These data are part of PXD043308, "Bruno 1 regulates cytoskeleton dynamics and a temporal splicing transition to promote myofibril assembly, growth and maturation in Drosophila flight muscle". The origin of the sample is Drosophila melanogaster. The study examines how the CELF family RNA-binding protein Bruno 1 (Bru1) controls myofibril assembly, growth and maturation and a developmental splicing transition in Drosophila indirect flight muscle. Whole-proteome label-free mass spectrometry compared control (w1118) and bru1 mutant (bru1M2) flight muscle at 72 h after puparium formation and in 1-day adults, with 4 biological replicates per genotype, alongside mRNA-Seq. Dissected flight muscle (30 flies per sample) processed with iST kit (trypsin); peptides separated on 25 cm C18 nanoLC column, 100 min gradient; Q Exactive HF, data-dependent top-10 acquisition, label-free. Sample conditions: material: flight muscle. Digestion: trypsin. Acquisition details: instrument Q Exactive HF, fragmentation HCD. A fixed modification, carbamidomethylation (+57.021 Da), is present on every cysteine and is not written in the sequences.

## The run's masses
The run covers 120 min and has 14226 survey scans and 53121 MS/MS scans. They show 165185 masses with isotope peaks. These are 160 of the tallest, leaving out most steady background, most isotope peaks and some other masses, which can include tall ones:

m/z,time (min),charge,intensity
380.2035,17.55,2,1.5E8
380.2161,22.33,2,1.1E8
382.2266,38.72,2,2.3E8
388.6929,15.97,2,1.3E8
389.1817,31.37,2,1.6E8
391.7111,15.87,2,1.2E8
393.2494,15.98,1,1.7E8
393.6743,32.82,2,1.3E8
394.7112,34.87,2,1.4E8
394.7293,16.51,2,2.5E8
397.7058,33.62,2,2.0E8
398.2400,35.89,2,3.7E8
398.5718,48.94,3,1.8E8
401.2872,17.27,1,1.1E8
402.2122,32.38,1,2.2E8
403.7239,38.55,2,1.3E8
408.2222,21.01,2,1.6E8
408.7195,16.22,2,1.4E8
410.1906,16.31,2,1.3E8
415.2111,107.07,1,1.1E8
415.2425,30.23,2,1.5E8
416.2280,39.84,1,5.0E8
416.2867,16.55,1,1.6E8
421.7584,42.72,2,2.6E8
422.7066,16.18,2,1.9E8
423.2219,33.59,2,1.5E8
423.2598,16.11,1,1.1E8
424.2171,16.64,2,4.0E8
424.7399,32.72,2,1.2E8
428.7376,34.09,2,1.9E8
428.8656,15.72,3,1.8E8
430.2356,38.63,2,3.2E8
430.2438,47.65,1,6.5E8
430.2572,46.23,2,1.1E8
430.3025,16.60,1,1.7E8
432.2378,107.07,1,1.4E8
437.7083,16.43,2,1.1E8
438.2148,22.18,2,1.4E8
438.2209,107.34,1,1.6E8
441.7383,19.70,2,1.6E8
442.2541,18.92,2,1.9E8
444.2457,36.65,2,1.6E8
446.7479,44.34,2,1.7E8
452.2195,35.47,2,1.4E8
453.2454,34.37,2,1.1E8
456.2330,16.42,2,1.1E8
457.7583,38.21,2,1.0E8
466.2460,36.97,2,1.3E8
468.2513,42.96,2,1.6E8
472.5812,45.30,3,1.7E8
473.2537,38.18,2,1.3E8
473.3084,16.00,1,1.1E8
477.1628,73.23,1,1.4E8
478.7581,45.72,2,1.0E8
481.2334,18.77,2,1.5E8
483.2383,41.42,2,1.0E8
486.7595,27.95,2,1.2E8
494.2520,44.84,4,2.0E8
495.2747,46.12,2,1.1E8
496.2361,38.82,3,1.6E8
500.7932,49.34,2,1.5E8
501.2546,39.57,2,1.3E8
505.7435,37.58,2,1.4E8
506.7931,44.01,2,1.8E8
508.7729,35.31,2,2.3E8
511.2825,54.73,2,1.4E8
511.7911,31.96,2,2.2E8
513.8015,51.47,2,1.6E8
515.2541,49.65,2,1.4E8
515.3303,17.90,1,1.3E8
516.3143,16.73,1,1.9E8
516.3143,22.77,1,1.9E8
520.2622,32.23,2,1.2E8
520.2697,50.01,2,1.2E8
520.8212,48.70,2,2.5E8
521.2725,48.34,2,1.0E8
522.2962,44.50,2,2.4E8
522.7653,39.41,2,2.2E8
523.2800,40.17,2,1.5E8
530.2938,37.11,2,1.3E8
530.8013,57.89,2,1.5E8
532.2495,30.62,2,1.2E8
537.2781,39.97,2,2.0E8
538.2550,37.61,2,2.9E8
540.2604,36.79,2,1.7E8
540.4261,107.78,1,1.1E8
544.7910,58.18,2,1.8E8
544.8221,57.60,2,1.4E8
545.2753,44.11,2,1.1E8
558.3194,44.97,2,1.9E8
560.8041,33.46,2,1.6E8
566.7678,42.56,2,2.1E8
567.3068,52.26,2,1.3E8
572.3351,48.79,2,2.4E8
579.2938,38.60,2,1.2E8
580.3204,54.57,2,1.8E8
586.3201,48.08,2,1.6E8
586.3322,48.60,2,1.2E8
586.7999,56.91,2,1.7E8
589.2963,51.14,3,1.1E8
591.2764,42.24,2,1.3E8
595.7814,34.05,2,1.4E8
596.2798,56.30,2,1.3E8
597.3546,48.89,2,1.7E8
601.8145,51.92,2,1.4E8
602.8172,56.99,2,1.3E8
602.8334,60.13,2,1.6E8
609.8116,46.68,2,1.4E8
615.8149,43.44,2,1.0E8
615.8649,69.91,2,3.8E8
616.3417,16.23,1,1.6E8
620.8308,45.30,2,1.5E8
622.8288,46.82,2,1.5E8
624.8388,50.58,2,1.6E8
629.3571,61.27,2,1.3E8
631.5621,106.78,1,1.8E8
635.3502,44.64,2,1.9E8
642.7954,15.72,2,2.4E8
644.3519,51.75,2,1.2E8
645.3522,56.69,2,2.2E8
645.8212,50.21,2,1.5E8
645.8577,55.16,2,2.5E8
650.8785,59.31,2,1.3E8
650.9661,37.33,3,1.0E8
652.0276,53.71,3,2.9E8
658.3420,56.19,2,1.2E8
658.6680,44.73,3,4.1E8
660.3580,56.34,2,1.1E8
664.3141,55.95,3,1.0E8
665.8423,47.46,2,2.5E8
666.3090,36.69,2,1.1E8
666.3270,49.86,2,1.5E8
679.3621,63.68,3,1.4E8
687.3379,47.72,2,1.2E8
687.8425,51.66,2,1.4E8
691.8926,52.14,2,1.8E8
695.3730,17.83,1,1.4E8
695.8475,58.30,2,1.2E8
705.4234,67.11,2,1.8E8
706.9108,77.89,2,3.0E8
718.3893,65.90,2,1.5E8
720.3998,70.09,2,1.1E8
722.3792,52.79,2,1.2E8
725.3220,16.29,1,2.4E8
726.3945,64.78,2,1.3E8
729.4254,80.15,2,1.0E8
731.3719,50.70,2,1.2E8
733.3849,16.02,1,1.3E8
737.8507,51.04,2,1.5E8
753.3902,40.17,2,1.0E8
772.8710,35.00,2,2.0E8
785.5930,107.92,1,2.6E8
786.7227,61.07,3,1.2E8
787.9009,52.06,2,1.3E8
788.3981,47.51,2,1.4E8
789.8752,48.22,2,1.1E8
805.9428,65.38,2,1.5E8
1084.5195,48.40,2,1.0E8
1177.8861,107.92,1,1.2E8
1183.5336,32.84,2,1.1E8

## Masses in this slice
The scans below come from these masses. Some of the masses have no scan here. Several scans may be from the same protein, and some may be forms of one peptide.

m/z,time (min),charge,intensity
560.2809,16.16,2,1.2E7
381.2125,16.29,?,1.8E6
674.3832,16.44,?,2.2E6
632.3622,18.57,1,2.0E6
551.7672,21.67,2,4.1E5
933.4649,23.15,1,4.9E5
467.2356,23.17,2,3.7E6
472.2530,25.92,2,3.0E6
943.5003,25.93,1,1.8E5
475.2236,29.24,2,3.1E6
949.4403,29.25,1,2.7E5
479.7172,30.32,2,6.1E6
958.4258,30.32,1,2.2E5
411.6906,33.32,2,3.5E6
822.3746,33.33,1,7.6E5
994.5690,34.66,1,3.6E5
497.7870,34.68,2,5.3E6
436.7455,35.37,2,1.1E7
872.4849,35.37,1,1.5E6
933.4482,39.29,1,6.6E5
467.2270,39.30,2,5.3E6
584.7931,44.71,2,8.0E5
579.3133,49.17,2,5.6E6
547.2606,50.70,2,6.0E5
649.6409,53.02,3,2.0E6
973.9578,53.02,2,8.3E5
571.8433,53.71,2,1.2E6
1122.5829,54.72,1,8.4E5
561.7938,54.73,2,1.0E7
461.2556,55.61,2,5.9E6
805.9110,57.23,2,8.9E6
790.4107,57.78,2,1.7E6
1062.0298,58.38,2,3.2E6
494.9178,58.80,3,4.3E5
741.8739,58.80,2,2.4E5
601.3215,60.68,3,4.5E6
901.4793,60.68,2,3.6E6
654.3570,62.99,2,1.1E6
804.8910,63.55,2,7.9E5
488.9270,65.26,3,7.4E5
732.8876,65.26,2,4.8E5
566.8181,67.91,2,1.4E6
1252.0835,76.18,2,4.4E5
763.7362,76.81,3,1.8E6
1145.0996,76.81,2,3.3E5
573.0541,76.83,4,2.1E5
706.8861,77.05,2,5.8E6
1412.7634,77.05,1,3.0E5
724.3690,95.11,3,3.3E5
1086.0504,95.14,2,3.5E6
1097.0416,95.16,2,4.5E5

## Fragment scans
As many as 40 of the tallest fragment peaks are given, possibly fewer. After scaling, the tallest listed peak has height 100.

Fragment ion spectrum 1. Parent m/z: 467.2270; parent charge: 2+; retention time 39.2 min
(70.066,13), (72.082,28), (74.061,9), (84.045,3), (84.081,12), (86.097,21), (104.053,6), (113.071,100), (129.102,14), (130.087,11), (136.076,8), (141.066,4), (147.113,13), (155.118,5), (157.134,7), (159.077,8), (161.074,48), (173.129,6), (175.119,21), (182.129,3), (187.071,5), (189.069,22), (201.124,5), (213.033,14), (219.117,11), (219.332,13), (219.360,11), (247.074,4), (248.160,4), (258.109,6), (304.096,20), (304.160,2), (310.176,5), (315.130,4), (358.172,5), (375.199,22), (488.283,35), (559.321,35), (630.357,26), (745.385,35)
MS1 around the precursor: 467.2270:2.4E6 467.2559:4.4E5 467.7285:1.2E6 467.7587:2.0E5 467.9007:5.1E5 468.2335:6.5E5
Labelled peaks: 175.119 y1 +R | 304.160 y2 +E | 375.199 y3 +A | 488.283 y4 +L | 559.321 y5 +A | 630.357 y6 +A | 745.385 y7 +D | 189.069 b2 +GM | 304.096 b3 +D | 358.172 y3-NH3 | 161.074 a2 | 159.077 int DA-CO | 187.071 int DA | 247.074 int MD | 258.109 int DAA | 84.045 immonium E-H2O | 86.097 immonium L/I | 104.053 immonium M
Suggested sequence: GMDAALAER
Assignment confidence: 99%

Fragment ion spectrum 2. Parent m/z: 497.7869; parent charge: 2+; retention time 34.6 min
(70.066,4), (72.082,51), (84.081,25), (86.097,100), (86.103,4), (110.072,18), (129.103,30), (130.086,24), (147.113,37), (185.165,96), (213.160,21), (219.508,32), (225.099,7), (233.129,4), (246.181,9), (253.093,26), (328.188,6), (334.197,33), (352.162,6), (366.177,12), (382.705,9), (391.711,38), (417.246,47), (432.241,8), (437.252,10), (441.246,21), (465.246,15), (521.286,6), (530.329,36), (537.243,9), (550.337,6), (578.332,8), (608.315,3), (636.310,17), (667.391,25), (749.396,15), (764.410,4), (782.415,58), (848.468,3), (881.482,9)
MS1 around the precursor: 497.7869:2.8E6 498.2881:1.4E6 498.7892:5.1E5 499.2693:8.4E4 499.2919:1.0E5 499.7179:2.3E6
Labelled peaks: 147.113 y1 +K | 246.181 y2 +V | 417.246 y4 +GN | 530.329 y5 +I | 667.391 y6 +H | 334.197 y6++ | 782.415 y7 +D | 391.711 y7++ | 881.482 y8 +V | 441.246 y8++ | 213.160 b2 +LV | 328.188 b3 +D | 465.246 b4 +H | 233.129 b4++ | 578.332 b5 +I | 749.396 b7 +GN | 848.468 b8 +V | 129.103 y1-H2O | 130.086 y1-NH3 | 764.410 y7-H2O | 382.705 y7-H2O++ | 432.241 y8-H2O++ | 185.165 a2 | 437.252 a4 | 550.337 a5 | 225.099 int DH-CO | 253.093 int DH | 352.162 int VDH | 366.177 int DHI | 72.082 immonium V | 84.081 immonium K-NH3 | 86.097 immonium L/I | 110.072 immonium H
Suggested sequence: LVDHIGNVK
Assignment confidence: 99%

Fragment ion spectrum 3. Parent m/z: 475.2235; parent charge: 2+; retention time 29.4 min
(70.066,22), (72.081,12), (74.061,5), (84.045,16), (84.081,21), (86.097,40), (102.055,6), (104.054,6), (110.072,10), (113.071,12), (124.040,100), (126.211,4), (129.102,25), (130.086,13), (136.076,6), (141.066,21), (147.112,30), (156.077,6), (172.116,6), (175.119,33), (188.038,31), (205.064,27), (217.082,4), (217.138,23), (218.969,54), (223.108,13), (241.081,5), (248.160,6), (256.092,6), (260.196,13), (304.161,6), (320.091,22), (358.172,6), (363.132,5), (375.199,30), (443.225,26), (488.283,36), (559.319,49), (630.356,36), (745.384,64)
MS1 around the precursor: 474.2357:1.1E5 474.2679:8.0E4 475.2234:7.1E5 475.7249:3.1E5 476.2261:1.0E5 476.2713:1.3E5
Relative to scan 1, this peptide measures about 15.99 Da heavier. Shared peaks include that scan's y1, y2, y3, y4, y5, y6 and y7. Moved by the same mass: scan 1's b2 to 205.064, b3 to 320.091.
Labelled peaks: 175.119 y1 +R | 304.161 y2 +E | 375.199 y3 +A | 488.283 y4 +L | 559.319 y5 +A | 630.356 y6 +A | 745.384 y7 +D | 205.064 b2 +GM(+15.99) | 320.091 b3 +D | 358.172 y3-NH3 | 141.066 b2-CH4SO | 256.092 b3-CH4SO | 443.225 p-CH4SO++ | 84.045 immonium E-H2O | 86.097 immonium L/I | 102.055 immonium E | 104.054 immonium M
Suggested sequence: GM(+15.99)DAALAER
Assignment confidence: 99%

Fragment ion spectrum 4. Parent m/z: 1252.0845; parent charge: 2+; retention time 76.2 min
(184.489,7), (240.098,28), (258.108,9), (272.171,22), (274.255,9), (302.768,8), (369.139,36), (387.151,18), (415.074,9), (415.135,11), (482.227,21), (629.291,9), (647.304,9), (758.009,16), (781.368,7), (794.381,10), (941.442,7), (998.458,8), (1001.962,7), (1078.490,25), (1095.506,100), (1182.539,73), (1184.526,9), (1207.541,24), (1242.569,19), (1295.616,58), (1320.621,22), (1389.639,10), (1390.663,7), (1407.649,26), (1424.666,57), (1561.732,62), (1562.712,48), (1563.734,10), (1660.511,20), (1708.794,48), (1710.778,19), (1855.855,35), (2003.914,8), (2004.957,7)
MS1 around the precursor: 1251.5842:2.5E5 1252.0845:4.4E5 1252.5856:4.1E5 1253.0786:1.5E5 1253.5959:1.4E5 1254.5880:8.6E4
Labelled peaks: 272.171 y2 +PR | 998.458 y8 | 1095.506 y9 +P | 1182.539 y10 +S | 1295.616 y11 +L | 1424.666 y12 +E | 1708.794 y14 +FH | 1855.855 y15 +F | 1001.962 y16++ +F | 258.108 b2 +EQ | 387.151 b3 +E | 647.304 b5 +LF | 794.381 b6 +F | 941.442 b7 +F | 1078.490 b8 +H | 1207.541 b9 +E | 1320.621 b10 +L | 1407.649 b11 +S | 1561.732 b13 +PG | 781.368 b13++ | 240.098 b2-H2O | 369.139 b3-H2O | 482.227 b4-H2O | 629.291 b5-H2O | 1389.639 b11-H2O | 1242.569 p-H2O++
Suggested sequence: EQELFFFHELSPGSCFFQPR as its M+1 isotope
Assignment confidence: 99%

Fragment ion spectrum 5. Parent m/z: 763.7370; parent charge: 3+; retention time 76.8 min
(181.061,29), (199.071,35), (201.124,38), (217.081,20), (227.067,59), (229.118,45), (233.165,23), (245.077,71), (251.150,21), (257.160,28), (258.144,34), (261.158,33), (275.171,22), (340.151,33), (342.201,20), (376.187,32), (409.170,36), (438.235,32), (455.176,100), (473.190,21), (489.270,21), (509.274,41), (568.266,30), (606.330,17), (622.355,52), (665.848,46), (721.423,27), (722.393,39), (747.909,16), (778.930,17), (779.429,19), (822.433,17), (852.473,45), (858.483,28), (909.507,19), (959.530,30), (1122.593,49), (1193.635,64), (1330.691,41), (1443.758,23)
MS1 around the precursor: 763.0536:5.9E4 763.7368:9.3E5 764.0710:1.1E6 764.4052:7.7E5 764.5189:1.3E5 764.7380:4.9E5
Labelled peaks: 275.171 y2 +QK | 438.235 y3 +Y | 509.274 y4 +A | 622.355 y5 +L | 721.423 y6 +V | 858.483 y7 +H | 959.530 y8 +T | 1122.593 y9 +Y | 1193.635 y10 +A | 1443.758 y12 +LH | 722.393 y12++ | 778.930 y13++ +I | 852.473 y14++ +F | 245.077 b2 +ED | 473.190 b4 +LD | 1330.691 b11 | 665.848 b11++ | 257.160 y2-H2O | 258.144 y2-NH3 | 227.067 b2-H2O | 340.151 b3-H2O | 455.176 b4-H2O | 568.266 b5-H2O | 217.081 a2 | 201.124 int DL-CO | 229.118 int DL | 233.165 int LF-CO | 251.150 int LH | 261.158 int LF | 342.201 int LDL | 376.187 int DLF | 489.270 int LDLF | 779.429 y13++ M+1
Suggested sequence: EDLDLFILHAYTHVLAYQK
Assignment confidence: 99%

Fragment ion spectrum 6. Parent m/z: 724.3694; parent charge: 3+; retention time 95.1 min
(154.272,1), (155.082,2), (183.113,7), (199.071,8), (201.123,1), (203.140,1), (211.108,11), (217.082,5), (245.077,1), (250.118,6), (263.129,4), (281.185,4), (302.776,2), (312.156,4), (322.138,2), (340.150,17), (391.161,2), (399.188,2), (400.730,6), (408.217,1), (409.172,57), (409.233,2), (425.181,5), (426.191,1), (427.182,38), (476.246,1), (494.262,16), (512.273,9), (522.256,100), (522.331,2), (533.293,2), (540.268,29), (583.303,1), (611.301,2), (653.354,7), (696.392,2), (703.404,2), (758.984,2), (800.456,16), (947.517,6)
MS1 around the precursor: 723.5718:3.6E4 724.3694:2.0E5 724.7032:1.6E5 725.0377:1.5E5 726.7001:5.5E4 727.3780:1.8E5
Labelled peaks: 533.293 y5 | 703.404 y7 +GL | 800.456 y8 +P | 400.730 y8++ | 947.517 y9 +F | 425.181 b3 +NYF | 250.118 a2
Suggested sequence: NYFIDEIESIFPGLSLADK
Assignment confidence: 90%

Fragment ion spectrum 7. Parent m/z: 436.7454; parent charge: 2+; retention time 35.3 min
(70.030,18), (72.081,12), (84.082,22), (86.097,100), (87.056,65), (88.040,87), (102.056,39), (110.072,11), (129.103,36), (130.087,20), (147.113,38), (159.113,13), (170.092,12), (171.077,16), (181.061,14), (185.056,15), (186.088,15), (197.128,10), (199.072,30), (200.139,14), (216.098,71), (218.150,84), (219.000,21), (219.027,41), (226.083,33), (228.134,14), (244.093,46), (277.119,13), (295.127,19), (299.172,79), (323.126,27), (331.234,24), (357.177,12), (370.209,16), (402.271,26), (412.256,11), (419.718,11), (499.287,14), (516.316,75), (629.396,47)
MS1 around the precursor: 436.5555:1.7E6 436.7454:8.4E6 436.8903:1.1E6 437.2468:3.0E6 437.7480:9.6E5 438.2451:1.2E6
Labelled peaks: 147.113 y1 +K | 218.150 y2 +A | 331.234 y3 +I | 402.271 y4 +A | 516.316 y5 +N | 629.396 y6 +I | 244.093 b2 +NE | 357.177 b3 +I | 129.103 y1-H2O | 130.087 y1-NH3 | 200.139 y2-H2O | 499.287 y5-NH3 | 226.083 b2-H2O | 87.056 a1 | 216.098 a2 | 186.088 int NA | 228.134 int IN | 299.172 int INA | 370.209 int NAIA | 412.256 int INAI | 84.082 immonium K-NH3 | 86.097 immonium L/I | 102.056 immonium E
Suggested sequence: NEINAIAK
Assignment confidence: 99%

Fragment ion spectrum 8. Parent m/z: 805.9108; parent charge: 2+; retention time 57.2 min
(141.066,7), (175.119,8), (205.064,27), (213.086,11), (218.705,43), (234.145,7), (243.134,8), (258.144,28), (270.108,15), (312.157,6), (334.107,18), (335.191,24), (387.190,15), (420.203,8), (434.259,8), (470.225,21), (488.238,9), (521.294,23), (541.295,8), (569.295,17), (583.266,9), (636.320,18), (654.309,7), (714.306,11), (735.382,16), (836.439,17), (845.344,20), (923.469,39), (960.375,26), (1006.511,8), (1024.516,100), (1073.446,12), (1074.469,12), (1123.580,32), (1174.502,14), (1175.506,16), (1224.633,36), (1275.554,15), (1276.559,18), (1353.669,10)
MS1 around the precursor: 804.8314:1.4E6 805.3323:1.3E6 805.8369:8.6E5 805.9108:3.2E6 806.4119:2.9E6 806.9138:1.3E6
Labelled peaks: 234.145 y2 +SK | 335.191 y3 +T | 434.259 y4 +V | 521.294 y5 +S | 636.320 y6 +D | 735.382 y7 +V | 836.439 y8 +T | 923.469 y9 +S | 1024.516 y10 +T | 1123.580 y11 +V | 1224.633 y12 +T | 1353.669 y13 +E | 258.144 b3 +SGI | 387.190 b4 +E | 488.238 b5 +T | 1006.511 y10-H2O | 470.225 b5-H2O | 569.295 b6-H2O | 243.134 int IE
Suggested sequence: SGIETVTSTVDSVTSK
Assignment confidence: 99%
Probable co-eluting peptide: M(+15.99)GETTIDMMYGGMR [z=2] - 175.119 y1 | 205.064 b2 | 334.107 b3 | 420.203 y4 | 583.266 y5 | 714.306 y6 | 845.344 y7 | 960.375 y8 | 1174.502 y10 | 1275.554 y11

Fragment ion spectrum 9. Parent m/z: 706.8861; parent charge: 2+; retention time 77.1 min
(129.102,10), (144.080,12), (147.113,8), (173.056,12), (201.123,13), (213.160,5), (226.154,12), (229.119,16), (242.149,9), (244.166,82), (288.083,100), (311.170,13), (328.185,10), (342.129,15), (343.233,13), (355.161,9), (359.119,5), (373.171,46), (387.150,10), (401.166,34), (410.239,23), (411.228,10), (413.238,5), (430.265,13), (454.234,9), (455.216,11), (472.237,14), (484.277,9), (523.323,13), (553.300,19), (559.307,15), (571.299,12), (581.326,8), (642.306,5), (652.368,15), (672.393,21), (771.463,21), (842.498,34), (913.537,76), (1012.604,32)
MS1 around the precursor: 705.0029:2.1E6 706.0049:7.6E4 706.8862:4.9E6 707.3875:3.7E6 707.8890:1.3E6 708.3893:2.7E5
Labelled peaks: 147.113 y1 +K | 244.166 y2 +P | 343.233 y3 +V | 430.265 y4 +S | 559.307 y5 +E | 672.393 y6 +L | 771.463 y7 +V | 842.498 y8 +A | 913.537 y9 +A | 1012.604 y10 +V | 173.056 b2 +GD | 288.083 b3 +D | 401.166 b4 +L | 642.306 b7 +VAA | 129.102 y1-H2O | 226.154 y2-H2O | 413.238 y4-NH3 | 373.171 a4 | 201.123 int DL-CO | 213.160 int LV | 229.119 int DL | 242.149 int VAA | 328.185 int DLV
Suggested sequence: GDDLVAAVLESVPK
Assignment confidence: 99%

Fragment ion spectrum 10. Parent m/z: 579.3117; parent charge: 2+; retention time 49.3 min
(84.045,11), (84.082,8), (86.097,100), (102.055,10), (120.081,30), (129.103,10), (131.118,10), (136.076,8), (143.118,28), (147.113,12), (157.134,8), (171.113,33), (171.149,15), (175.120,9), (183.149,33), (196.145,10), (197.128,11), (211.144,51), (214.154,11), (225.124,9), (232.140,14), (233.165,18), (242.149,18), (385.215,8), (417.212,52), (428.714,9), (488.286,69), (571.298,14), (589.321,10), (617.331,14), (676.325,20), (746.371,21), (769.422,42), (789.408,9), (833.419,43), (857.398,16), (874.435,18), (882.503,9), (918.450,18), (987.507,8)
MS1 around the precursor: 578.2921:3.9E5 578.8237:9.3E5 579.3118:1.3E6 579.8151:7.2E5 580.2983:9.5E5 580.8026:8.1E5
Labelled peaks: 147.113 y1 +K | 488.286 y4 +PPF | 617.331 y5 +E | 746.371 y6 +E | 874.435 y7 +Q | 987.507 y8 +L | 171.113 b2 +VA | 129.103 y1-H2O | 857.398 y7-NH3 | 428.714 y7-H2O++ | 143.118 a2 | 214.154 int LQ-CO | 242.149 int LQ | 84.045 immonium E-H2O | 84.082 immonium K-NH3 | 86.097 immonium L/I | 102.055 immonium E | 120.081 immonium F
Suggested sequence: VALQEEPPFK
Assignment confidence: 99%

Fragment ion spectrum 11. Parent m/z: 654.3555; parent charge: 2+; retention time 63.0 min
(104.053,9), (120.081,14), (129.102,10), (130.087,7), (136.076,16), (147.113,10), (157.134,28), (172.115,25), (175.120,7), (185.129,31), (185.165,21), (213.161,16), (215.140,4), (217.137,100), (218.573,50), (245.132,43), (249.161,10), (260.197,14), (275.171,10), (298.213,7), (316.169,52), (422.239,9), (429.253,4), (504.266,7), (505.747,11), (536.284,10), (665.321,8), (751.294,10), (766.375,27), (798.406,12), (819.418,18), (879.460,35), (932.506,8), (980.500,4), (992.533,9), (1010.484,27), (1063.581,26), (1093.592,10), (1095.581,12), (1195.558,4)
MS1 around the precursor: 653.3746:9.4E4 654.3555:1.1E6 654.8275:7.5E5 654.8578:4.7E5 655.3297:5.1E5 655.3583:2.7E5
Labelled peaks: 147.113 y1 +K | 275.171 y3 +AG | 422.239 y4 +F | 536.284 y5 +N | 665.321 y6 +E | 766.375 y7 +T | 879.460 y8 +L | 992.533 y9 +I | 1063.581 y10 +A | 245.132 b2 +MI | 316.169 b3 +A | 429.253 b4 +I | 129.102 y1-H2O | 130.087 y1-NH3 | 217.137 a2 | 157.134 int IA-CO | 185.129 int IA | 215.140 int LT | 298.213 int IAI | 104.053 immonium M | 120.081 immonium F
Suggested sequence: MIAILTENFAGK
Assignment confidence: 99%

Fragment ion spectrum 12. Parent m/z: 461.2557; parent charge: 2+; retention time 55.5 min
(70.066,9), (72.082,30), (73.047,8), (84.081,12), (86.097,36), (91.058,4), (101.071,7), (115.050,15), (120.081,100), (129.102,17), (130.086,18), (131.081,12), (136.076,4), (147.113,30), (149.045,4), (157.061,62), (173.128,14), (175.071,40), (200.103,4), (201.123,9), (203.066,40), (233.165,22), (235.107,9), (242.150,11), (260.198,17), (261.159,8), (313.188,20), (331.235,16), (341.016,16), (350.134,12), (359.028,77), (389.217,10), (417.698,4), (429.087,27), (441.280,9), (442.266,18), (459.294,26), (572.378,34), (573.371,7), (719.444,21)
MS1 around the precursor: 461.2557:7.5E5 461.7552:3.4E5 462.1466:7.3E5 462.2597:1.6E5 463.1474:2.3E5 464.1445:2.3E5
Labelled peaks: 147.113 y1 +K | 260.198 y2 +L | 331.235 y3 +A | 459.294 y4 +Q | 572.378 y5 +L | 719.444 y6 +F | 203.066 b2 +SD | 350.134 b3 +F | 129.102 y1-H2O | 130.086 y1-NH3 | 441.280 y4-H2O | 442.266 y4-NH3 | 175.071 a2 | 200.103 int QA | 233.165 int FL-CO | 242.150 int LQ | 261.159 int FL | 313.188 int LQA | 389.217 int FLQ | 84.081 immonium K-NH3 | 86.097 immonium L/I | 101.071 immonium Q | 120.081 immonium F
Suggested sequence: SDFLQALK
Assignment confidence: 99%

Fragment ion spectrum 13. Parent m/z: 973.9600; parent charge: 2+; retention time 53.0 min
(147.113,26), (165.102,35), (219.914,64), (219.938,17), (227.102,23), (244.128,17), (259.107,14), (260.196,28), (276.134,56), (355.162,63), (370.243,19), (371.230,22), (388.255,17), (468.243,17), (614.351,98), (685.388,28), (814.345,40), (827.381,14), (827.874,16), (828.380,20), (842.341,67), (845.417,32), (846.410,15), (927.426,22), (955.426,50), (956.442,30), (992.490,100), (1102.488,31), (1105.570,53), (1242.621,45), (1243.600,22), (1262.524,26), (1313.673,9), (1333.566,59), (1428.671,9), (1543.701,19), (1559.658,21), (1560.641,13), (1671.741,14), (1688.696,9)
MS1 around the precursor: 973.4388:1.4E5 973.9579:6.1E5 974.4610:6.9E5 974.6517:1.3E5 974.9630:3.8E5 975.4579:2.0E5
Labelled peaks: 147.113 y1 +K | 260.196 y2 +I | 388.255 y3 +Q | 614.351 y5 +PE | 685.388 y6 +A | 845.417 y7 +C | 992.490 y8 +F | 1105.570 y9 +I | 1242.621 y10 +H | 1313.673 y11 +A | 276.134 b2 +FQ | 842.341 b7 | 955.426 b8 +I | 1102.488 b9 +F | 1262.524 b10 +C | 1333.566 b11 +A | 1559.658 b13 +PE | 370.243 y3-H2O | 371.230 y3-NH3 | 827.381 y14-H2O++ | 827.874 y14-NH3++ | 259.107 b2-NH3 | 814.345 a7 | 927.426 a8 | 227.102 int PE | 355.162 int PEQ | 468.243 int PEQI | 828.380 y14-NH3++ M+1
Suggested sequence: FQQDDAHIFCAPEQIK
Assignment confidence: 99%

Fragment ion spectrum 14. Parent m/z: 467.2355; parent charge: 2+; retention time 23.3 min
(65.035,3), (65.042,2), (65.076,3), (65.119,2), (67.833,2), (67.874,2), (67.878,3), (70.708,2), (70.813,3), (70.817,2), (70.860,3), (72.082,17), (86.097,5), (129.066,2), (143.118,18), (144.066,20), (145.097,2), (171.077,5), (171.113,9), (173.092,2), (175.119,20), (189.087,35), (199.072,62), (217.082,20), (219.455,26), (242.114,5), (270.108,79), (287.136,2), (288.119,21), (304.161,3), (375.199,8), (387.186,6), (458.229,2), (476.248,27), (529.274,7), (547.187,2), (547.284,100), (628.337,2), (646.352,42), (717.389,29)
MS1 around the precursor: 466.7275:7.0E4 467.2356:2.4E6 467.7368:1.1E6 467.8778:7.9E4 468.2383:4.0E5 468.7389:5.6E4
Labelled peaks: 175.119 y1 +R | 304.161 y2 +E | 375.199 y3 +A | 476.248 y4 +T | 547.284 y5 +A | 646.352 y6 +V | 717.389 y7 +A | 217.082 b2 +DT | 288.119 b3 +A | 387.186 b4 +V | 458.229 b5 +A | 287.136 y2-NH3 | 529.274 y5-H2O | 628.337 y6-H2O | 199.072 b2-H2O | 270.108 b3-H2O | 189.087 a2 | 143.118 int AV-CO | 145.097 int TA-CO | 171.113 int AV | 173.092 int TA | 72.082 immonium V
Suggested sequence: DTAVATAER
Assignment confidence: 99%

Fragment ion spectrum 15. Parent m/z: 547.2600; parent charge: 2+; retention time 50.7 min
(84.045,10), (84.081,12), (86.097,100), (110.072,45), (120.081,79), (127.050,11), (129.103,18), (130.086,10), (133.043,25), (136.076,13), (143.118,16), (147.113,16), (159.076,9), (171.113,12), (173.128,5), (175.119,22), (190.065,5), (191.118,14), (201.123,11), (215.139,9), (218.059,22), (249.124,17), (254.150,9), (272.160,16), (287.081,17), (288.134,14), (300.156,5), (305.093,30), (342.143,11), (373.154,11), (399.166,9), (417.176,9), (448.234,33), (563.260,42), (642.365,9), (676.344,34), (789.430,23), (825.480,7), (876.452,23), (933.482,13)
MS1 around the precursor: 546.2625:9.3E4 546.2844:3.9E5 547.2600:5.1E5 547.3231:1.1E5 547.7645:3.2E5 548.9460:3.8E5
Labelled peaks: 175.119 y1 +R | 448.234 y3 +LC | 563.260 y4 +D | 676.344 y5 +I | 789.430 y6 +L | 933.482 y8 +GS | 218.059 b2 +CG | 305.093 b3 +S | 287.081 b3-H2O | 133.043 a1 | 190.065 a2 | 173.128 int SL-CO | 201.123 int SL | 86.097 immonium L/I
Suggested sequence: CGSLIDLCR
Assignment confidence: 99%

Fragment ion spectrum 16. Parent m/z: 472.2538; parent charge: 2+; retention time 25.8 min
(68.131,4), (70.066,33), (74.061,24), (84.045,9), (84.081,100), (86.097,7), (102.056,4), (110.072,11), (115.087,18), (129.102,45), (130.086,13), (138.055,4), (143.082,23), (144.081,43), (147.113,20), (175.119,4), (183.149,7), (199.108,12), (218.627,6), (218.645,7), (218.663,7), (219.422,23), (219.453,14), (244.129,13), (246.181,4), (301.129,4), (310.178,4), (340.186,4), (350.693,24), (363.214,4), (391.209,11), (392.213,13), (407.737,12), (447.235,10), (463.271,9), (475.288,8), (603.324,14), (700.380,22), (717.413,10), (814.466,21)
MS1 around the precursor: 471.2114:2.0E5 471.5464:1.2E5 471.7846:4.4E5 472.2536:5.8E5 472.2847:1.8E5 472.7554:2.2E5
Labelled peaks: 147.113 y1 +K | 310.178 y2 +Y | 447.235 y3 +H | 603.324 y5 +GV | 700.380 y6 +P | 350.693 y6++ | 143.082 b2 +AA | 244.129 b3 +T | 129.102 y1-H2O | 130.086 y1-NH3 | 392.213 y7-H2O++ | 115.087 a2 | 391.209 int PGVH | 70.066 immonium P | 74.061 immonium T | 84.081 immonium K-NH3 | 110.072 immonium H
Suggested sequence: AATPGVHYK
Assignment confidence: 99%

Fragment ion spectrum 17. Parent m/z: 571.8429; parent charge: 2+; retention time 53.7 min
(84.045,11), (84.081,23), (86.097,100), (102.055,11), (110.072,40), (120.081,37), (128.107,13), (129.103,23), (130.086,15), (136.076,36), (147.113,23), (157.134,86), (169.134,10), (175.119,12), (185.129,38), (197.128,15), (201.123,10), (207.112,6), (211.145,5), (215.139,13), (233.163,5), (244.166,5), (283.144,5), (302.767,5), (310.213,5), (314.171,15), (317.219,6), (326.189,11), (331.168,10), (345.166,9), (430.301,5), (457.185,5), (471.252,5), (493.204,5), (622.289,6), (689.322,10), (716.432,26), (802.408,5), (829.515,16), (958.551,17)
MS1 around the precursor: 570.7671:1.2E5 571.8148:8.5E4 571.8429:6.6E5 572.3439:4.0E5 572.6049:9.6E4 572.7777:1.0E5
Labelled peaks: 147.113 y1 +K | 317.219 y3 +AV | 430.301 y4 +L | 716.432 y7 +SAQ | 829.515 y8 +L | 958.551 y9 +E | 185.129 b2 +AI | 314.171 b3 +E | 129.103 y1-H2O | 130.086 y1-NH3 | 157.134 a2 | 201.123 int LS | 84.045 immonium E-H2O | 84.081 immonium K-NH3 | 86.097 immonium L/I | 102.055 immonium E
Suggested sequence: AIELSAQLAVK
Assignment confidence: 99%

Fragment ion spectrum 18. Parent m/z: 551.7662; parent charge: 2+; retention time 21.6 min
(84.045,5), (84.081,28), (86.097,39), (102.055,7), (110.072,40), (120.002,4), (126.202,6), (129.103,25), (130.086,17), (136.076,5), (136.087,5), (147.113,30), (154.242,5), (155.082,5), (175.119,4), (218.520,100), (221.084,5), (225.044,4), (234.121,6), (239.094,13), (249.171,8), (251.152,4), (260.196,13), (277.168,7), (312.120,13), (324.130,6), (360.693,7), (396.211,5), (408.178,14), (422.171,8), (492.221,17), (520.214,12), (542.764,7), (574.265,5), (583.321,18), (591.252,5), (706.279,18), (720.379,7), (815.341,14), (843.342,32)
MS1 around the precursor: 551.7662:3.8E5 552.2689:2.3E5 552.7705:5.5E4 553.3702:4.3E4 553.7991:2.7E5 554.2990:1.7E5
Labelled peaks: 147.113 y1 +K | 260.196 y2 +I | 583.321 y5 +ADH | 720.379 y6 +H | 360.693 y6++ | 396.211 y7++ +A | 312.120 b3 +(-17.03)-QAE | 520.214 b5 +AH | 591.252 b6 +A | 706.279 b7 +D | 843.342 b8 +H | 422.171 b8++ | 129.103 y1-H2O | 130.086 y1-NH3 | 84.045 a1 | 155.082 a2 | 492.221 a5 | 815.341 a8 | 542.764 p-H2O++ | 251.152 int HI | 324.130 int HAD | 84.081 immonium K-NH3 | 86.097 immonium L/I | 102.055 immonium E | 110.072 immonium H
Suggested sequence: (-17.03)-QAEAHADHIK
Assignment confidence: 99%

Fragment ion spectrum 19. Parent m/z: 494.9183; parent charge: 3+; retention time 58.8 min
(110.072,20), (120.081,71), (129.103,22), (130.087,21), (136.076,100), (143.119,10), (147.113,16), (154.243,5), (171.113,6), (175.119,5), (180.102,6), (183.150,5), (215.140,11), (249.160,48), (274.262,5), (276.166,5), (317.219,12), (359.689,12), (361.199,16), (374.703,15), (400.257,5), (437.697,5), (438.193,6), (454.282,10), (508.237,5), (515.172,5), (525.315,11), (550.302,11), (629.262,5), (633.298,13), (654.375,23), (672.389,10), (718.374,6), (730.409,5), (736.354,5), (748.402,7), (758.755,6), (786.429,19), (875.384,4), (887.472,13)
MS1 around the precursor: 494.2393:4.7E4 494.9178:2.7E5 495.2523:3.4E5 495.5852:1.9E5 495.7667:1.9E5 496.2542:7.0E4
Labelled peaks: 147.113 y1 +K | 317.219 y3 +GI | 454.282 y4 +H | 525.315 y5 +A | 672.389 y6 +F | 786.429 y7 +N | 887.472 y8 +T | 129.103 y1-H2O | 130.087 y1-NH3 | 249.160 a2 | 143.119 int IG-CO | 171.113 int IG | 110.072 immonium H | 120.081 immonium F | 136.076 immonium Y
Suggested sequence: YIGDFTNFAHGIK
Assignment confidence: 99%

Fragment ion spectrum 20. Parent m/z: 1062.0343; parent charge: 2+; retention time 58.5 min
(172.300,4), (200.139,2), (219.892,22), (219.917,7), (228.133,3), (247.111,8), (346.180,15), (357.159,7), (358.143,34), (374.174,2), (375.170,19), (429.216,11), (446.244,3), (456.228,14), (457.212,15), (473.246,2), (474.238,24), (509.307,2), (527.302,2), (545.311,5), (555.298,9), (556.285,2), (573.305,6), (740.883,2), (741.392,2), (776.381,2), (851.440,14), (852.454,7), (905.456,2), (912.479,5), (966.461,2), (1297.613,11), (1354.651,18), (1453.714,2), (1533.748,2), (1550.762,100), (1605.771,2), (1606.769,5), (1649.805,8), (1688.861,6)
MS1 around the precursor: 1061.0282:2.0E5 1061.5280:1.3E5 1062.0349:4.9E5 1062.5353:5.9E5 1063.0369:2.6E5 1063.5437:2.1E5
Labelled peaks: 851.440 y7 | 966.461 y8 +D | 1297.613 y11 +PAY | 1354.651 y12 +G | 1453.714 y13 +V | 1550.762 y14 +P | 1649.805 y15 +V | 228.133 b2 +QV | 375.170 b3 +M(+15.99) | 474.238 b4 +V | 573.305 b5 +V | 1533.748 y14-NH3 | 357.159 b3-H2O | 358.143 b3-NH3 | 456.228 b4-H2O | 457.212 b4-NH3 | 509.307 b5-CH4SO | 555.298 b5-H2O | 556.285 b5-NH3 | 200.139 a2 | 446.244 a4 | 545.311 a5 | 247.111 int VM(+15.99) | 346.180 int VM(+15.99)V
Suggested sequence: QVM(+15.99)VVPVGPAYDQYAQSVR
Assignment confidence: 99%

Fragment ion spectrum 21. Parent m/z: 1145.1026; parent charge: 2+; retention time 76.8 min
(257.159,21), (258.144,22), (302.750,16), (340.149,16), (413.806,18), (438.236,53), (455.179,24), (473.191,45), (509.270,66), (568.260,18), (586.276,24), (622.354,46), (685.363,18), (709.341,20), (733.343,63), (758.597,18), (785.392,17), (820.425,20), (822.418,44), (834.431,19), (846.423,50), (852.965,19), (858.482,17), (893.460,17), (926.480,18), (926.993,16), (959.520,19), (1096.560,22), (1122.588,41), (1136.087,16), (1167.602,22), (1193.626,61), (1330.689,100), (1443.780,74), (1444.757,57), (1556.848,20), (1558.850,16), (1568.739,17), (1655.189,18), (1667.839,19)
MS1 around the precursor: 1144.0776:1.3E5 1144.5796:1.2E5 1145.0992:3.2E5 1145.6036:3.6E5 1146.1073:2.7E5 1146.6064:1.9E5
The same neutral mass as scan 5, in a different charge state and at about the same time. Shared peaks include scan 5's b11, y3, y4, y5, y7, y9, y10 and y12.
Labelled peaks: 438.236 y3 +YQK | 509.270 y4 +A | 622.354 y5 +L | 858.482 y7 +HV | 1122.588 y9 +YT | 1193.626 y10 +A | 1443.780 y12 +LH | 1556.848 y13 +I | 473.191 b4 | 586.276 b5 +L | 733.343 b6 +F | 846.423 b7 +I | 959.520 b8 +L | 1096.560 b9 +H | 1167.602 b10 +A | 1330.689 b11 +Y | 1667.839 b14 +THV | 834.431 b14++ | 926.480 b16++ +LA | 257.159 y2-H2O | 258.144 y2-NH3 | 340.149 b3-H2O | 455.179 b4-H2O | 568.260 b5-H2O | 1136.087 p-H2O++
Suggested sequence: EDLDLFILHAYTHVLAYQK
Assignment confidence: 99%

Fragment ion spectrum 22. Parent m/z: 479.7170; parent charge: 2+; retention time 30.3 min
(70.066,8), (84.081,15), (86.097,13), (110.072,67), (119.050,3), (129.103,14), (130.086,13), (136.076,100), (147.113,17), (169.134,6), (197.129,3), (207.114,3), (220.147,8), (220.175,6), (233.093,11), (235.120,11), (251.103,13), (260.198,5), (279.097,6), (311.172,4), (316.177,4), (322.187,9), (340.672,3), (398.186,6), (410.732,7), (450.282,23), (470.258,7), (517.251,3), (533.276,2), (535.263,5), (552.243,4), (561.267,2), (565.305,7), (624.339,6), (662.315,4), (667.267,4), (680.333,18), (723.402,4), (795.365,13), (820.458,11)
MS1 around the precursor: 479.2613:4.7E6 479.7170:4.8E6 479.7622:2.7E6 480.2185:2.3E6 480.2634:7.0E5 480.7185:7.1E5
Labelled peaks: 147.113 y1 +K | 450.282 y3 +FR | 565.305 y4 +D | 680.333 y5 +D | 340.672 y5++ | 795.365 y6 +D | 398.186 y6++ | 279.097 b2 +YD | 129.103 y1-H2O | 130.086 y1-NH3 | 251.103 a2 | 84.081 immonium K-NH3 | 136.076 immonium Y
Suggested sequence: YDDDFRK
Assignment confidence: 99%
Probable co-eluting peptide: HPVNSYLK [z=2] - 235.120 b2 | 260.198 y2 | 535.263 b5 | 624.339 y5 | 723.402 y6 | 820.458 y7

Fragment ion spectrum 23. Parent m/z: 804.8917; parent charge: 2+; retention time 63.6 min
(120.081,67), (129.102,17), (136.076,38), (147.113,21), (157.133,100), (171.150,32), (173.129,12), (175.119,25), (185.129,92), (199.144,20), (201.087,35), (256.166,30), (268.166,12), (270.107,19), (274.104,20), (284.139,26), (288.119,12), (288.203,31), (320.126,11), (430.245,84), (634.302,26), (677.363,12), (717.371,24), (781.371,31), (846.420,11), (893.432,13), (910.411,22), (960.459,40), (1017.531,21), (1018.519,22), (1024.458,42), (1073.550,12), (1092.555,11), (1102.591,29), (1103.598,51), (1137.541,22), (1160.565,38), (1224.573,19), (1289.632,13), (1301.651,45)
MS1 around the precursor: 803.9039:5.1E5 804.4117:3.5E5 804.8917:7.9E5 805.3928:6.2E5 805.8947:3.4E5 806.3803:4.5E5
Labelled peaks: 147.113 y1 +K | 430.245 y3 +PW | 634.302 y5 +GM(+15.99) | 781.371 y6 +F | 910.411 y7 +E | 1024.458 y8 +N | 1137.541 y9 +L | 1224.573 y10 +S | 185.129 b2 +AL | 256.166 b3 +A | 129.102 y1-H2O | 717.371 y6-CH4SO | 846.420 y7-CH4SO | 960.459 y8-CH4SO | 157.133 a2 | 201.087 int AE | 270.107 int AES-H2O | 284.139 int PW | 288.119 int AES | 120.081 immonium F
Suggested sequence: ALAESLNEFGM(+15.99)PWK
Assignment confidence: 99%

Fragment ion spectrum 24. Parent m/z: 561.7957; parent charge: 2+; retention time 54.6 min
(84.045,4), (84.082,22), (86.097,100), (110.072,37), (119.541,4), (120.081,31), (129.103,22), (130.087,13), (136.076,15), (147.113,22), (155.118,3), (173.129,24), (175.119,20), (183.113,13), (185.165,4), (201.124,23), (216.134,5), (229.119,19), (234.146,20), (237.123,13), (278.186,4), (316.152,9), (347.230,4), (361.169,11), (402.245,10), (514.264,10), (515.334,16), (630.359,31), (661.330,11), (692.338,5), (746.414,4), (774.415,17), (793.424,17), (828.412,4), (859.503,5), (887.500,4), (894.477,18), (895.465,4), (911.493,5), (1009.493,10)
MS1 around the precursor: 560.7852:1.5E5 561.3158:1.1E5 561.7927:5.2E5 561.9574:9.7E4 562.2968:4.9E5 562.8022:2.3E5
Labelled peaks: 175.119 y1 +R | 402.245 y3 +LN | 515.334 y4 +I | 630.359 y5 +D | 793.424 y6 +Y | 894.477 y7 +T | 1009.493 y8 +D | 229.119 b2 +LD | 201.124 a2 | 86.097 immonium L/I | 136.076 immonium Y
Suggested sequence: LDTYDILNR
Assignment confidence: 99%

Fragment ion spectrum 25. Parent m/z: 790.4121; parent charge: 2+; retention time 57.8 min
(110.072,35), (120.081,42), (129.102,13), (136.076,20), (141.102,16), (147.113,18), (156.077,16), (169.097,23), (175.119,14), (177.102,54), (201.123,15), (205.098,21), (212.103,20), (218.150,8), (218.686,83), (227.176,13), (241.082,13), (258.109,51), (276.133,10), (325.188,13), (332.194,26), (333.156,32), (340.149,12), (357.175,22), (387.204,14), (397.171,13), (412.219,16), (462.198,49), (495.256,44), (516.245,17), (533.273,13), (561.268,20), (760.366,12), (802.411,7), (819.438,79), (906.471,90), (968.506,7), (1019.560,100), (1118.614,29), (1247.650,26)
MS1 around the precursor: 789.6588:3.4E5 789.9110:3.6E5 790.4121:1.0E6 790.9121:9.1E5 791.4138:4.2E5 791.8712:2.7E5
Labelled peaks: 147.113 y1 +K | 218.150 y2 +A | 332.194 y3 +N | 495.256 y4 +Y | 819.438 y7 +PNI | 906.471 y8 +S | 1019.560 y9 +I | 1118.614 y10 +V | 205.098 b2 +GF | 333.156 b3 +Q | 462.198 b4 +E | 561.268 b5 +V | 129.102 y1-H2O | 201.123 y2-NH3 | 802.411 y7-NH3 | 177.102 a2 | 533.273 a5 | 212.103 int PN | 258.109 int QE | 276.133 int FQ | 325.188 int PNI | 357.175 int QEV | 412.219 int ISPN | 120.081 immonium F | 136.076 immonium Y
Suggested sequence: GFQEVISPNIYNAK
Assignment confidence: 99%

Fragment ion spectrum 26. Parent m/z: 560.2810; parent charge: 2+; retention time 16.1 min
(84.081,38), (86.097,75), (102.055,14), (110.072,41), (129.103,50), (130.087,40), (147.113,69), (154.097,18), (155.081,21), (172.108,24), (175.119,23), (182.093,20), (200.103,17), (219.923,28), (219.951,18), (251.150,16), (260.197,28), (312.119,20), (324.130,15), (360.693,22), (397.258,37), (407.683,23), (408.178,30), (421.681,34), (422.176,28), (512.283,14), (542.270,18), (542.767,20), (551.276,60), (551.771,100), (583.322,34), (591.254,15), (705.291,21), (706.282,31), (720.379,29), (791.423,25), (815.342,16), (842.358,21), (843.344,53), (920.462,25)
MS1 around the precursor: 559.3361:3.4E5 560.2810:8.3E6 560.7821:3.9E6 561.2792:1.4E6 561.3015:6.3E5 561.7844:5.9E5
Compared with scan 18, this peptide measures about 17.03 Da heavier. Shared peaks include that scan's y1, y2, y5, y6 and y6++.
Labelled peaks: 147.113 y1 +K | 260.197 y2 +I | 397.258 y3 +H | 512.283 y4 +D | 583.322 y5 +A | 720.379 y6 +H | 360.693 y6++ | 791.423 y7 +A | 920.462 y8 +E | 200.103 b2 +QA | 129.103 y1-H2O | 130.087 y1-NH3 | 182.093 b2-H2O | 312.119 b3-NH3 | 591.254 b6-NH3 | 705.291 b7-H2O | 706.282 b7-NH3 | 842.358 b8-H2O | 843.344 b8-NH3 | 421.681 b8-H2O++ | 422.176 b8-NH3++ | 172.108 a2 | 551.276 p-H2O++ | 551.771 p-NH3++ | 251.150 int HI | 324.130 int HAD | 84.081 immonium K-NH3 | 86.097 immonium L/I | 102.055 immonium E | 110.072 immonium H
Suggested sequence: QAEAHADHIK
Assignment confidence: 99%

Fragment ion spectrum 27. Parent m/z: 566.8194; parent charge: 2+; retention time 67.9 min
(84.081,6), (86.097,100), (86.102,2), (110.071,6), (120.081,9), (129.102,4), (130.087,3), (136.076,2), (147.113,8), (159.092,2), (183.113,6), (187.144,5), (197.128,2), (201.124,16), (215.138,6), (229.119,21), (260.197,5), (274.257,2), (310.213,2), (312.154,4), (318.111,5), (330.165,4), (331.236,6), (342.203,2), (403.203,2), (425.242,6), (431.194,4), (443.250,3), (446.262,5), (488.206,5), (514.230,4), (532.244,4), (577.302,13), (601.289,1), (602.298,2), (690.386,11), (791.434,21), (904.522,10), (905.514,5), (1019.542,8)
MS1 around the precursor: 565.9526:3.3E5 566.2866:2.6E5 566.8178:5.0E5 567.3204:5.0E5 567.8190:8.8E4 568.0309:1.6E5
Labelled peaks: 147.113 y1 +K | 260.197 y2 +L | 331.236 y3 +A | 446.262 y4 +D | 577.302 y5 +M | 690.386 y6 +I | 791.434 y7 +T | 904.522 y8 +I | 1019.542 y9 +D | 229.119 b2 +ID | 342.203 b3 +I | 443.250 b4 +T | 129.102 y1-H2O | 130.087 y1-NH3 | 425.242 b4-H2O | 201.124 a2 | 187.144 int IT-CO | 197.128 int IT-H2O | 215.138 int IT | 312.154 int DIT-H2O | 318.111 int MDA | 330.165 int DIT | 431.194 int IMDA | 84.081 immonium K-NH3 | 86.097 immonium L/I
Suggested sequence: IDITIMDALK
Assignment confidence: 99%

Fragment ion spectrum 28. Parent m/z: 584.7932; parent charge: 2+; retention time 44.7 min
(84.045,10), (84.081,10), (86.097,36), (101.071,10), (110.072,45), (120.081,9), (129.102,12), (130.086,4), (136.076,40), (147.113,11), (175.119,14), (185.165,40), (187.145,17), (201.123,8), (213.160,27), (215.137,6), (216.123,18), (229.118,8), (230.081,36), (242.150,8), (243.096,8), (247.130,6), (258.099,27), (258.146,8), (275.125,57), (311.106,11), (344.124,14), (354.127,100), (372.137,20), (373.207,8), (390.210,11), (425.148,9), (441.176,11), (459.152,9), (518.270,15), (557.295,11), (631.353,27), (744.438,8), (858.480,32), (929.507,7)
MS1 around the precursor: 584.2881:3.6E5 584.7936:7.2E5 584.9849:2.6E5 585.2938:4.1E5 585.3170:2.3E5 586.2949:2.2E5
Labelled peaks: 175.119 y1 +R | 390.210 y4 +GAS | 518.270 y5 +Q | 631.353 y6 +L | 744.438 y7 +L | 858.480 y8 +N | 311.106 b2 +YM(+15.99) | 425.148 b3 +N | 84.045 immonium Q-NH3 | 86.097 immonium L/I | 101.071 immonium Q | 136.076 immonium Y
Suggested sequence: YM(+15.99)NLLQGASR
Assignment confidence: 99%

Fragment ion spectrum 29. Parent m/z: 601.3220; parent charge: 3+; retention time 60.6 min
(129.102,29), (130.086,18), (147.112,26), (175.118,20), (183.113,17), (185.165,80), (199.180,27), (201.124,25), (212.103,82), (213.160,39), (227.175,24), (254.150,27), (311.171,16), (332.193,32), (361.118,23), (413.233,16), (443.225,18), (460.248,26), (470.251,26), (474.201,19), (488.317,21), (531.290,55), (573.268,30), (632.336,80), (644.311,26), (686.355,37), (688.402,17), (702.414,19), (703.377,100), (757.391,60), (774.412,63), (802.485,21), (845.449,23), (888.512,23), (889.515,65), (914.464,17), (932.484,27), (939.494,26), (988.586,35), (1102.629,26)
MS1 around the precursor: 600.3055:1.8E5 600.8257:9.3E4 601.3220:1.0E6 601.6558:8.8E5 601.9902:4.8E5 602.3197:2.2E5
Labelled peaks: 147.112 y1 +K | 332.193 y3 +NA | 460.248 y4 +Q | 531.290 y5 +A | 632.336 y6 +T | 703.377 y7 +A | 774.412 y8 +A | 845.449 y9 +A | 932.484 y10 +S | 213.160 b2 +IV | 573.268 b5 +ACE | 686.355 b6 +I | 757.391 b7 +A | 129.102 y1-H2O | 130.086 y1-NH3 | 201.124 y2-NH3 | 443.225 y4-NH3 | 914.464 y10-H2O | 939.494 b9-H2O | 185.165 a2 | 361.118 int ACE | 474.201 int ACEI
Suggested sequence: IVACEIALSAAATAQNAK
Assignment confidence: 99%

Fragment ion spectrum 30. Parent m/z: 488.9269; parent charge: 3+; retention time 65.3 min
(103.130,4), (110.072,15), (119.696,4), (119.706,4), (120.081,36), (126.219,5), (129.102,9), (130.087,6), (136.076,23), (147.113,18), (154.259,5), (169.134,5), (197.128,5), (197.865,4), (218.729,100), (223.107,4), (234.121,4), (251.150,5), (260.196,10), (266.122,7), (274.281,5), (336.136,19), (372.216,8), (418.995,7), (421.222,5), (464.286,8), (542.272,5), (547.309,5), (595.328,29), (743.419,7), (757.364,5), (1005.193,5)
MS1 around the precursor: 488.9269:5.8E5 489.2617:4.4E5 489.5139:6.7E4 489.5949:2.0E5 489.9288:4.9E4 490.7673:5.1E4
Labelled peaks: 147.113 y1 +K | 260.196 y2 +I | 464.286 y4 +GF | 595.328 y5 +M | 266.122 b3 +GAH | 542.272 b5 +IY | 757.364 b7 +NT | 129.102 y1-H2O | 130.087 y1-NH3 | 251.150 int HI | 336.136 int MGF | 110.072 immonium H | 120.081 immonium F | 136.076 immonium Y
Suggested sequence: GAHIYNTLMGFIK
Assignment confidence: 99%

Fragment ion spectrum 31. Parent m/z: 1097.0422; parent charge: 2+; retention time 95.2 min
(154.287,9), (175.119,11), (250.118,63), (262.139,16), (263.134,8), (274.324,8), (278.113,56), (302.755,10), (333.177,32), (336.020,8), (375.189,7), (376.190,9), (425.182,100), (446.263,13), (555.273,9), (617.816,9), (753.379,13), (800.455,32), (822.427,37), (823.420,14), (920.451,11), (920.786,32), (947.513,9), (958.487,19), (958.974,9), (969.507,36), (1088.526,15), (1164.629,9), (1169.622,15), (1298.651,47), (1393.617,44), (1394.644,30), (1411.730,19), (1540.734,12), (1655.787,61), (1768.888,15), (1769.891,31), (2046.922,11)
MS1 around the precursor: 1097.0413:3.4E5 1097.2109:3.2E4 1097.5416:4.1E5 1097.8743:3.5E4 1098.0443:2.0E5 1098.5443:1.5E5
Against scan 6, this peptide measures about 21.98 Da heavier. Shared peaks include that scan's b3, y8 and y9.
Labelled peaks: 262.139 y2 +DK | 333.177 y3 +A | 446.263 y4 +L | 800.455 y8 | 947.513 y9 +F | 1298.651 y12 +E(+21.98)SI | 1411.730 y13 +I | 1655.787 y15 +DE | 1768.888 y16 +I | 958.487 y17++ +F | 278.113 b2 +NY | 425.182 b3 +F | 1393.617 b11 | 250.118 a2 | 1088.526 p-NH3++ | 1769.891 y16 M+1
Suggested sequence: NYFIDEIESIFPGLSLADK and a sodium ion in place of a proton (+21.982 Da), position not fixed by the fragments
Assignment confidence: 90%

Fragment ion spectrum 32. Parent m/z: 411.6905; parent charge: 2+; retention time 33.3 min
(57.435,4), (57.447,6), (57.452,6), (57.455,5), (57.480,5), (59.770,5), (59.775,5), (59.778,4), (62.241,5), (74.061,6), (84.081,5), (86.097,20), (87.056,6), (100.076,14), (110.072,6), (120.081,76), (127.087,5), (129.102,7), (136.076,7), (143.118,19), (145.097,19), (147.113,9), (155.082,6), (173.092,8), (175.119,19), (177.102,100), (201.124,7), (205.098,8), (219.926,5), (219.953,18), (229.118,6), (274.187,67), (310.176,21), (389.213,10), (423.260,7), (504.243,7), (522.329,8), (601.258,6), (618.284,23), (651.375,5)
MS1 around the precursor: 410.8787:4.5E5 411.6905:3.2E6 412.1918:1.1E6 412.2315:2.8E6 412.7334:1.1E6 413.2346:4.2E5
Labelled peaks: 175.119 y1 +R | 274.187 y2 +V | 389.213 y3 +D | 504.243 y4 +D | 618.284 y5 +N | 205.098 b2 +GF | 601.258 y5-NH3 | 177.102 a2 | 87.056 immonium N | 120.081 immonium F
Suggested sequence: GFNDDVR
Assignment confidence: 99%

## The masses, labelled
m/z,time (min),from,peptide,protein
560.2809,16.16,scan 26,QAEAHADHIK,Mitofilin
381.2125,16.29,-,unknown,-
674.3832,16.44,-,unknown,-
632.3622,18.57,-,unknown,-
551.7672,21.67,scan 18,(-17.03)-QAEAHADHIK,Mitofilin
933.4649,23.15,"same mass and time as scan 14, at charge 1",DTAVATAER,Mitofilin
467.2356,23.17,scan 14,DTAVATAER,Mitofilin
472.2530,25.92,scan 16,AATPGVHYK,Mitofilin
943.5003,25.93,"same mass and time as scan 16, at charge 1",AATPGVHYK,Mitofilin
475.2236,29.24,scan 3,GM(+15.99)DAALAER,Mitofilin
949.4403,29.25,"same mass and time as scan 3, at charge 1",GM(+15.99)DAALAER,Mitofilin
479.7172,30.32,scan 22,YDDDFRK,Mitofilin
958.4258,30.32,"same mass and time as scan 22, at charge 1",YDDDFRK,Mitofilin
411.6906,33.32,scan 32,GFNDDVR,Mitofilin
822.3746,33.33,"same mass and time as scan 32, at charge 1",GFNDDVR,Mitofilin
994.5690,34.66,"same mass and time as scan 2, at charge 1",LVDHIGNVK,Mitofilin
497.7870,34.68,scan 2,LVDHIGNVK,Mitofilin
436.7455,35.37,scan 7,NEINAIAK,Mitofilin
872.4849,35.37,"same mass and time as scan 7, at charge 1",NEINAIAK,Mitofilin
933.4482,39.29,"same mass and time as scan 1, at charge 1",GMDAALAER,Mitofilin
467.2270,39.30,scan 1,GMDAALAER,Mitofilin
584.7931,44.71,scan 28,YM(+15.99)NLLQGASR,Mitofilin
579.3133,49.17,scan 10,VALQEEPPFK,Mitofilin
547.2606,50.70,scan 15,CGSLIDLCR,ThrRS
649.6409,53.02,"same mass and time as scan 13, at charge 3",FQQDDAHIFCAPEQIK,ThrRS
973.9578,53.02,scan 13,FQQDDAHIFCAPEQIK,ThrRS
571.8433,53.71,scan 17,AIELSAQLAVK,Mitofilin
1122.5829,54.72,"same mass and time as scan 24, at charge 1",LDTYDILNR,Mitofilin
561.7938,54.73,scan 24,LDTYDILNR,Mitofilin
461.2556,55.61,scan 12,SDFLQALK,Mitofilin
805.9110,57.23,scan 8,SGIETVTSTVDSVTSK,Mitofilin
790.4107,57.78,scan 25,GFQEVISPNIYNAK,ThrRS
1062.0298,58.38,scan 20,QVM(+15.99)VVPVGPAYDQYAQSVR,ThrRS
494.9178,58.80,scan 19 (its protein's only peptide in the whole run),YIGDFTNFAHGIK,"Uncharacterized protein, isoform E (A0A0B4K709) (rests on one peptide)"
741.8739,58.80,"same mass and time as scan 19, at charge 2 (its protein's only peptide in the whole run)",YIGDFTNFAHGIK,"Uncharacterized protein, isoform E (A0A0B4K709) (rests on one peptide)"
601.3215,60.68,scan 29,IVACEIALSAAATAQNAK,Mitofilin
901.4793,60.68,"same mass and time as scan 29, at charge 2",IVACEIALSAAATAQNAK,Mitofilin
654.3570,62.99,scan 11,MIAILTENFAGK,ThrRS
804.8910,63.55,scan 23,ALAESLNEFGM(+15.99)PWK,ThrRS
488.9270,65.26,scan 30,GAHIYNTLMGFIK,ThrRS
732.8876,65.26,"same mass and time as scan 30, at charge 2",GAHIYNTLMGFIK,ThrRS
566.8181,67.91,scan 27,IDITIMDALK,ThrRS
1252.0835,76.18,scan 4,EQELFFFHELSPGSCFFQPR as its M+1 isotope,ThrRS
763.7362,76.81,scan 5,EDLDLFILHAYTHVLAYQK,Mitofilin
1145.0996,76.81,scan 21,EDLDLFILHAYTHVLAYQK,Mitofilin
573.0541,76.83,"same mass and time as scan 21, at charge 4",EDLDLFILHAYTHVLAYQK,Mitofilin
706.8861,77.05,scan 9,GDDLVAAVLESVPK,Mitofilin
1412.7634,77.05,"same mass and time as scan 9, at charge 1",GDDLVAAVLESVPK,Mitofilin
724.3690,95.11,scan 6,NYFIDEIESIFPGLSLADK,Mitofilin
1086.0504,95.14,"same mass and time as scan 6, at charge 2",NYFIDEIESIFPGLSLADK,Mitofilin
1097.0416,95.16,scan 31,"NYFIDEIESIFPGLSLADK plus a sodium ion in place of a proton (+21.982 Da), site not determined",Mitofilin

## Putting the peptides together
- Scans 1, 2, 3, 5, 6, 7, 8, 9, 10, 12, 14, 16, 17, 18, 21, 22, 24, 26, 28, 29, 31 and 32: 18 peptides of MICOS complex subunit Mic60 (Mitofilin, P91928). These scans cover residues 93-99, 114-123, 138-153, 229-239, 250-256, 282-290, 299-316, 328-336, 361-379, 386-404, 474-483, 525-533, 559-567, 575-582, 586-599, 671-679 and 687-704 of its 739 residues.
- Scans 4, 11, 13, 15, 20, 23, 25, 27 and 30: 9 peptides of threonine--tRNA ligase (ThrRS, Q9VKB0). These scans cover residues 280-288, 355-387, 394-407, 484-499, 544-557, 570-579, 625-636 and 645-663 of its 747 residues.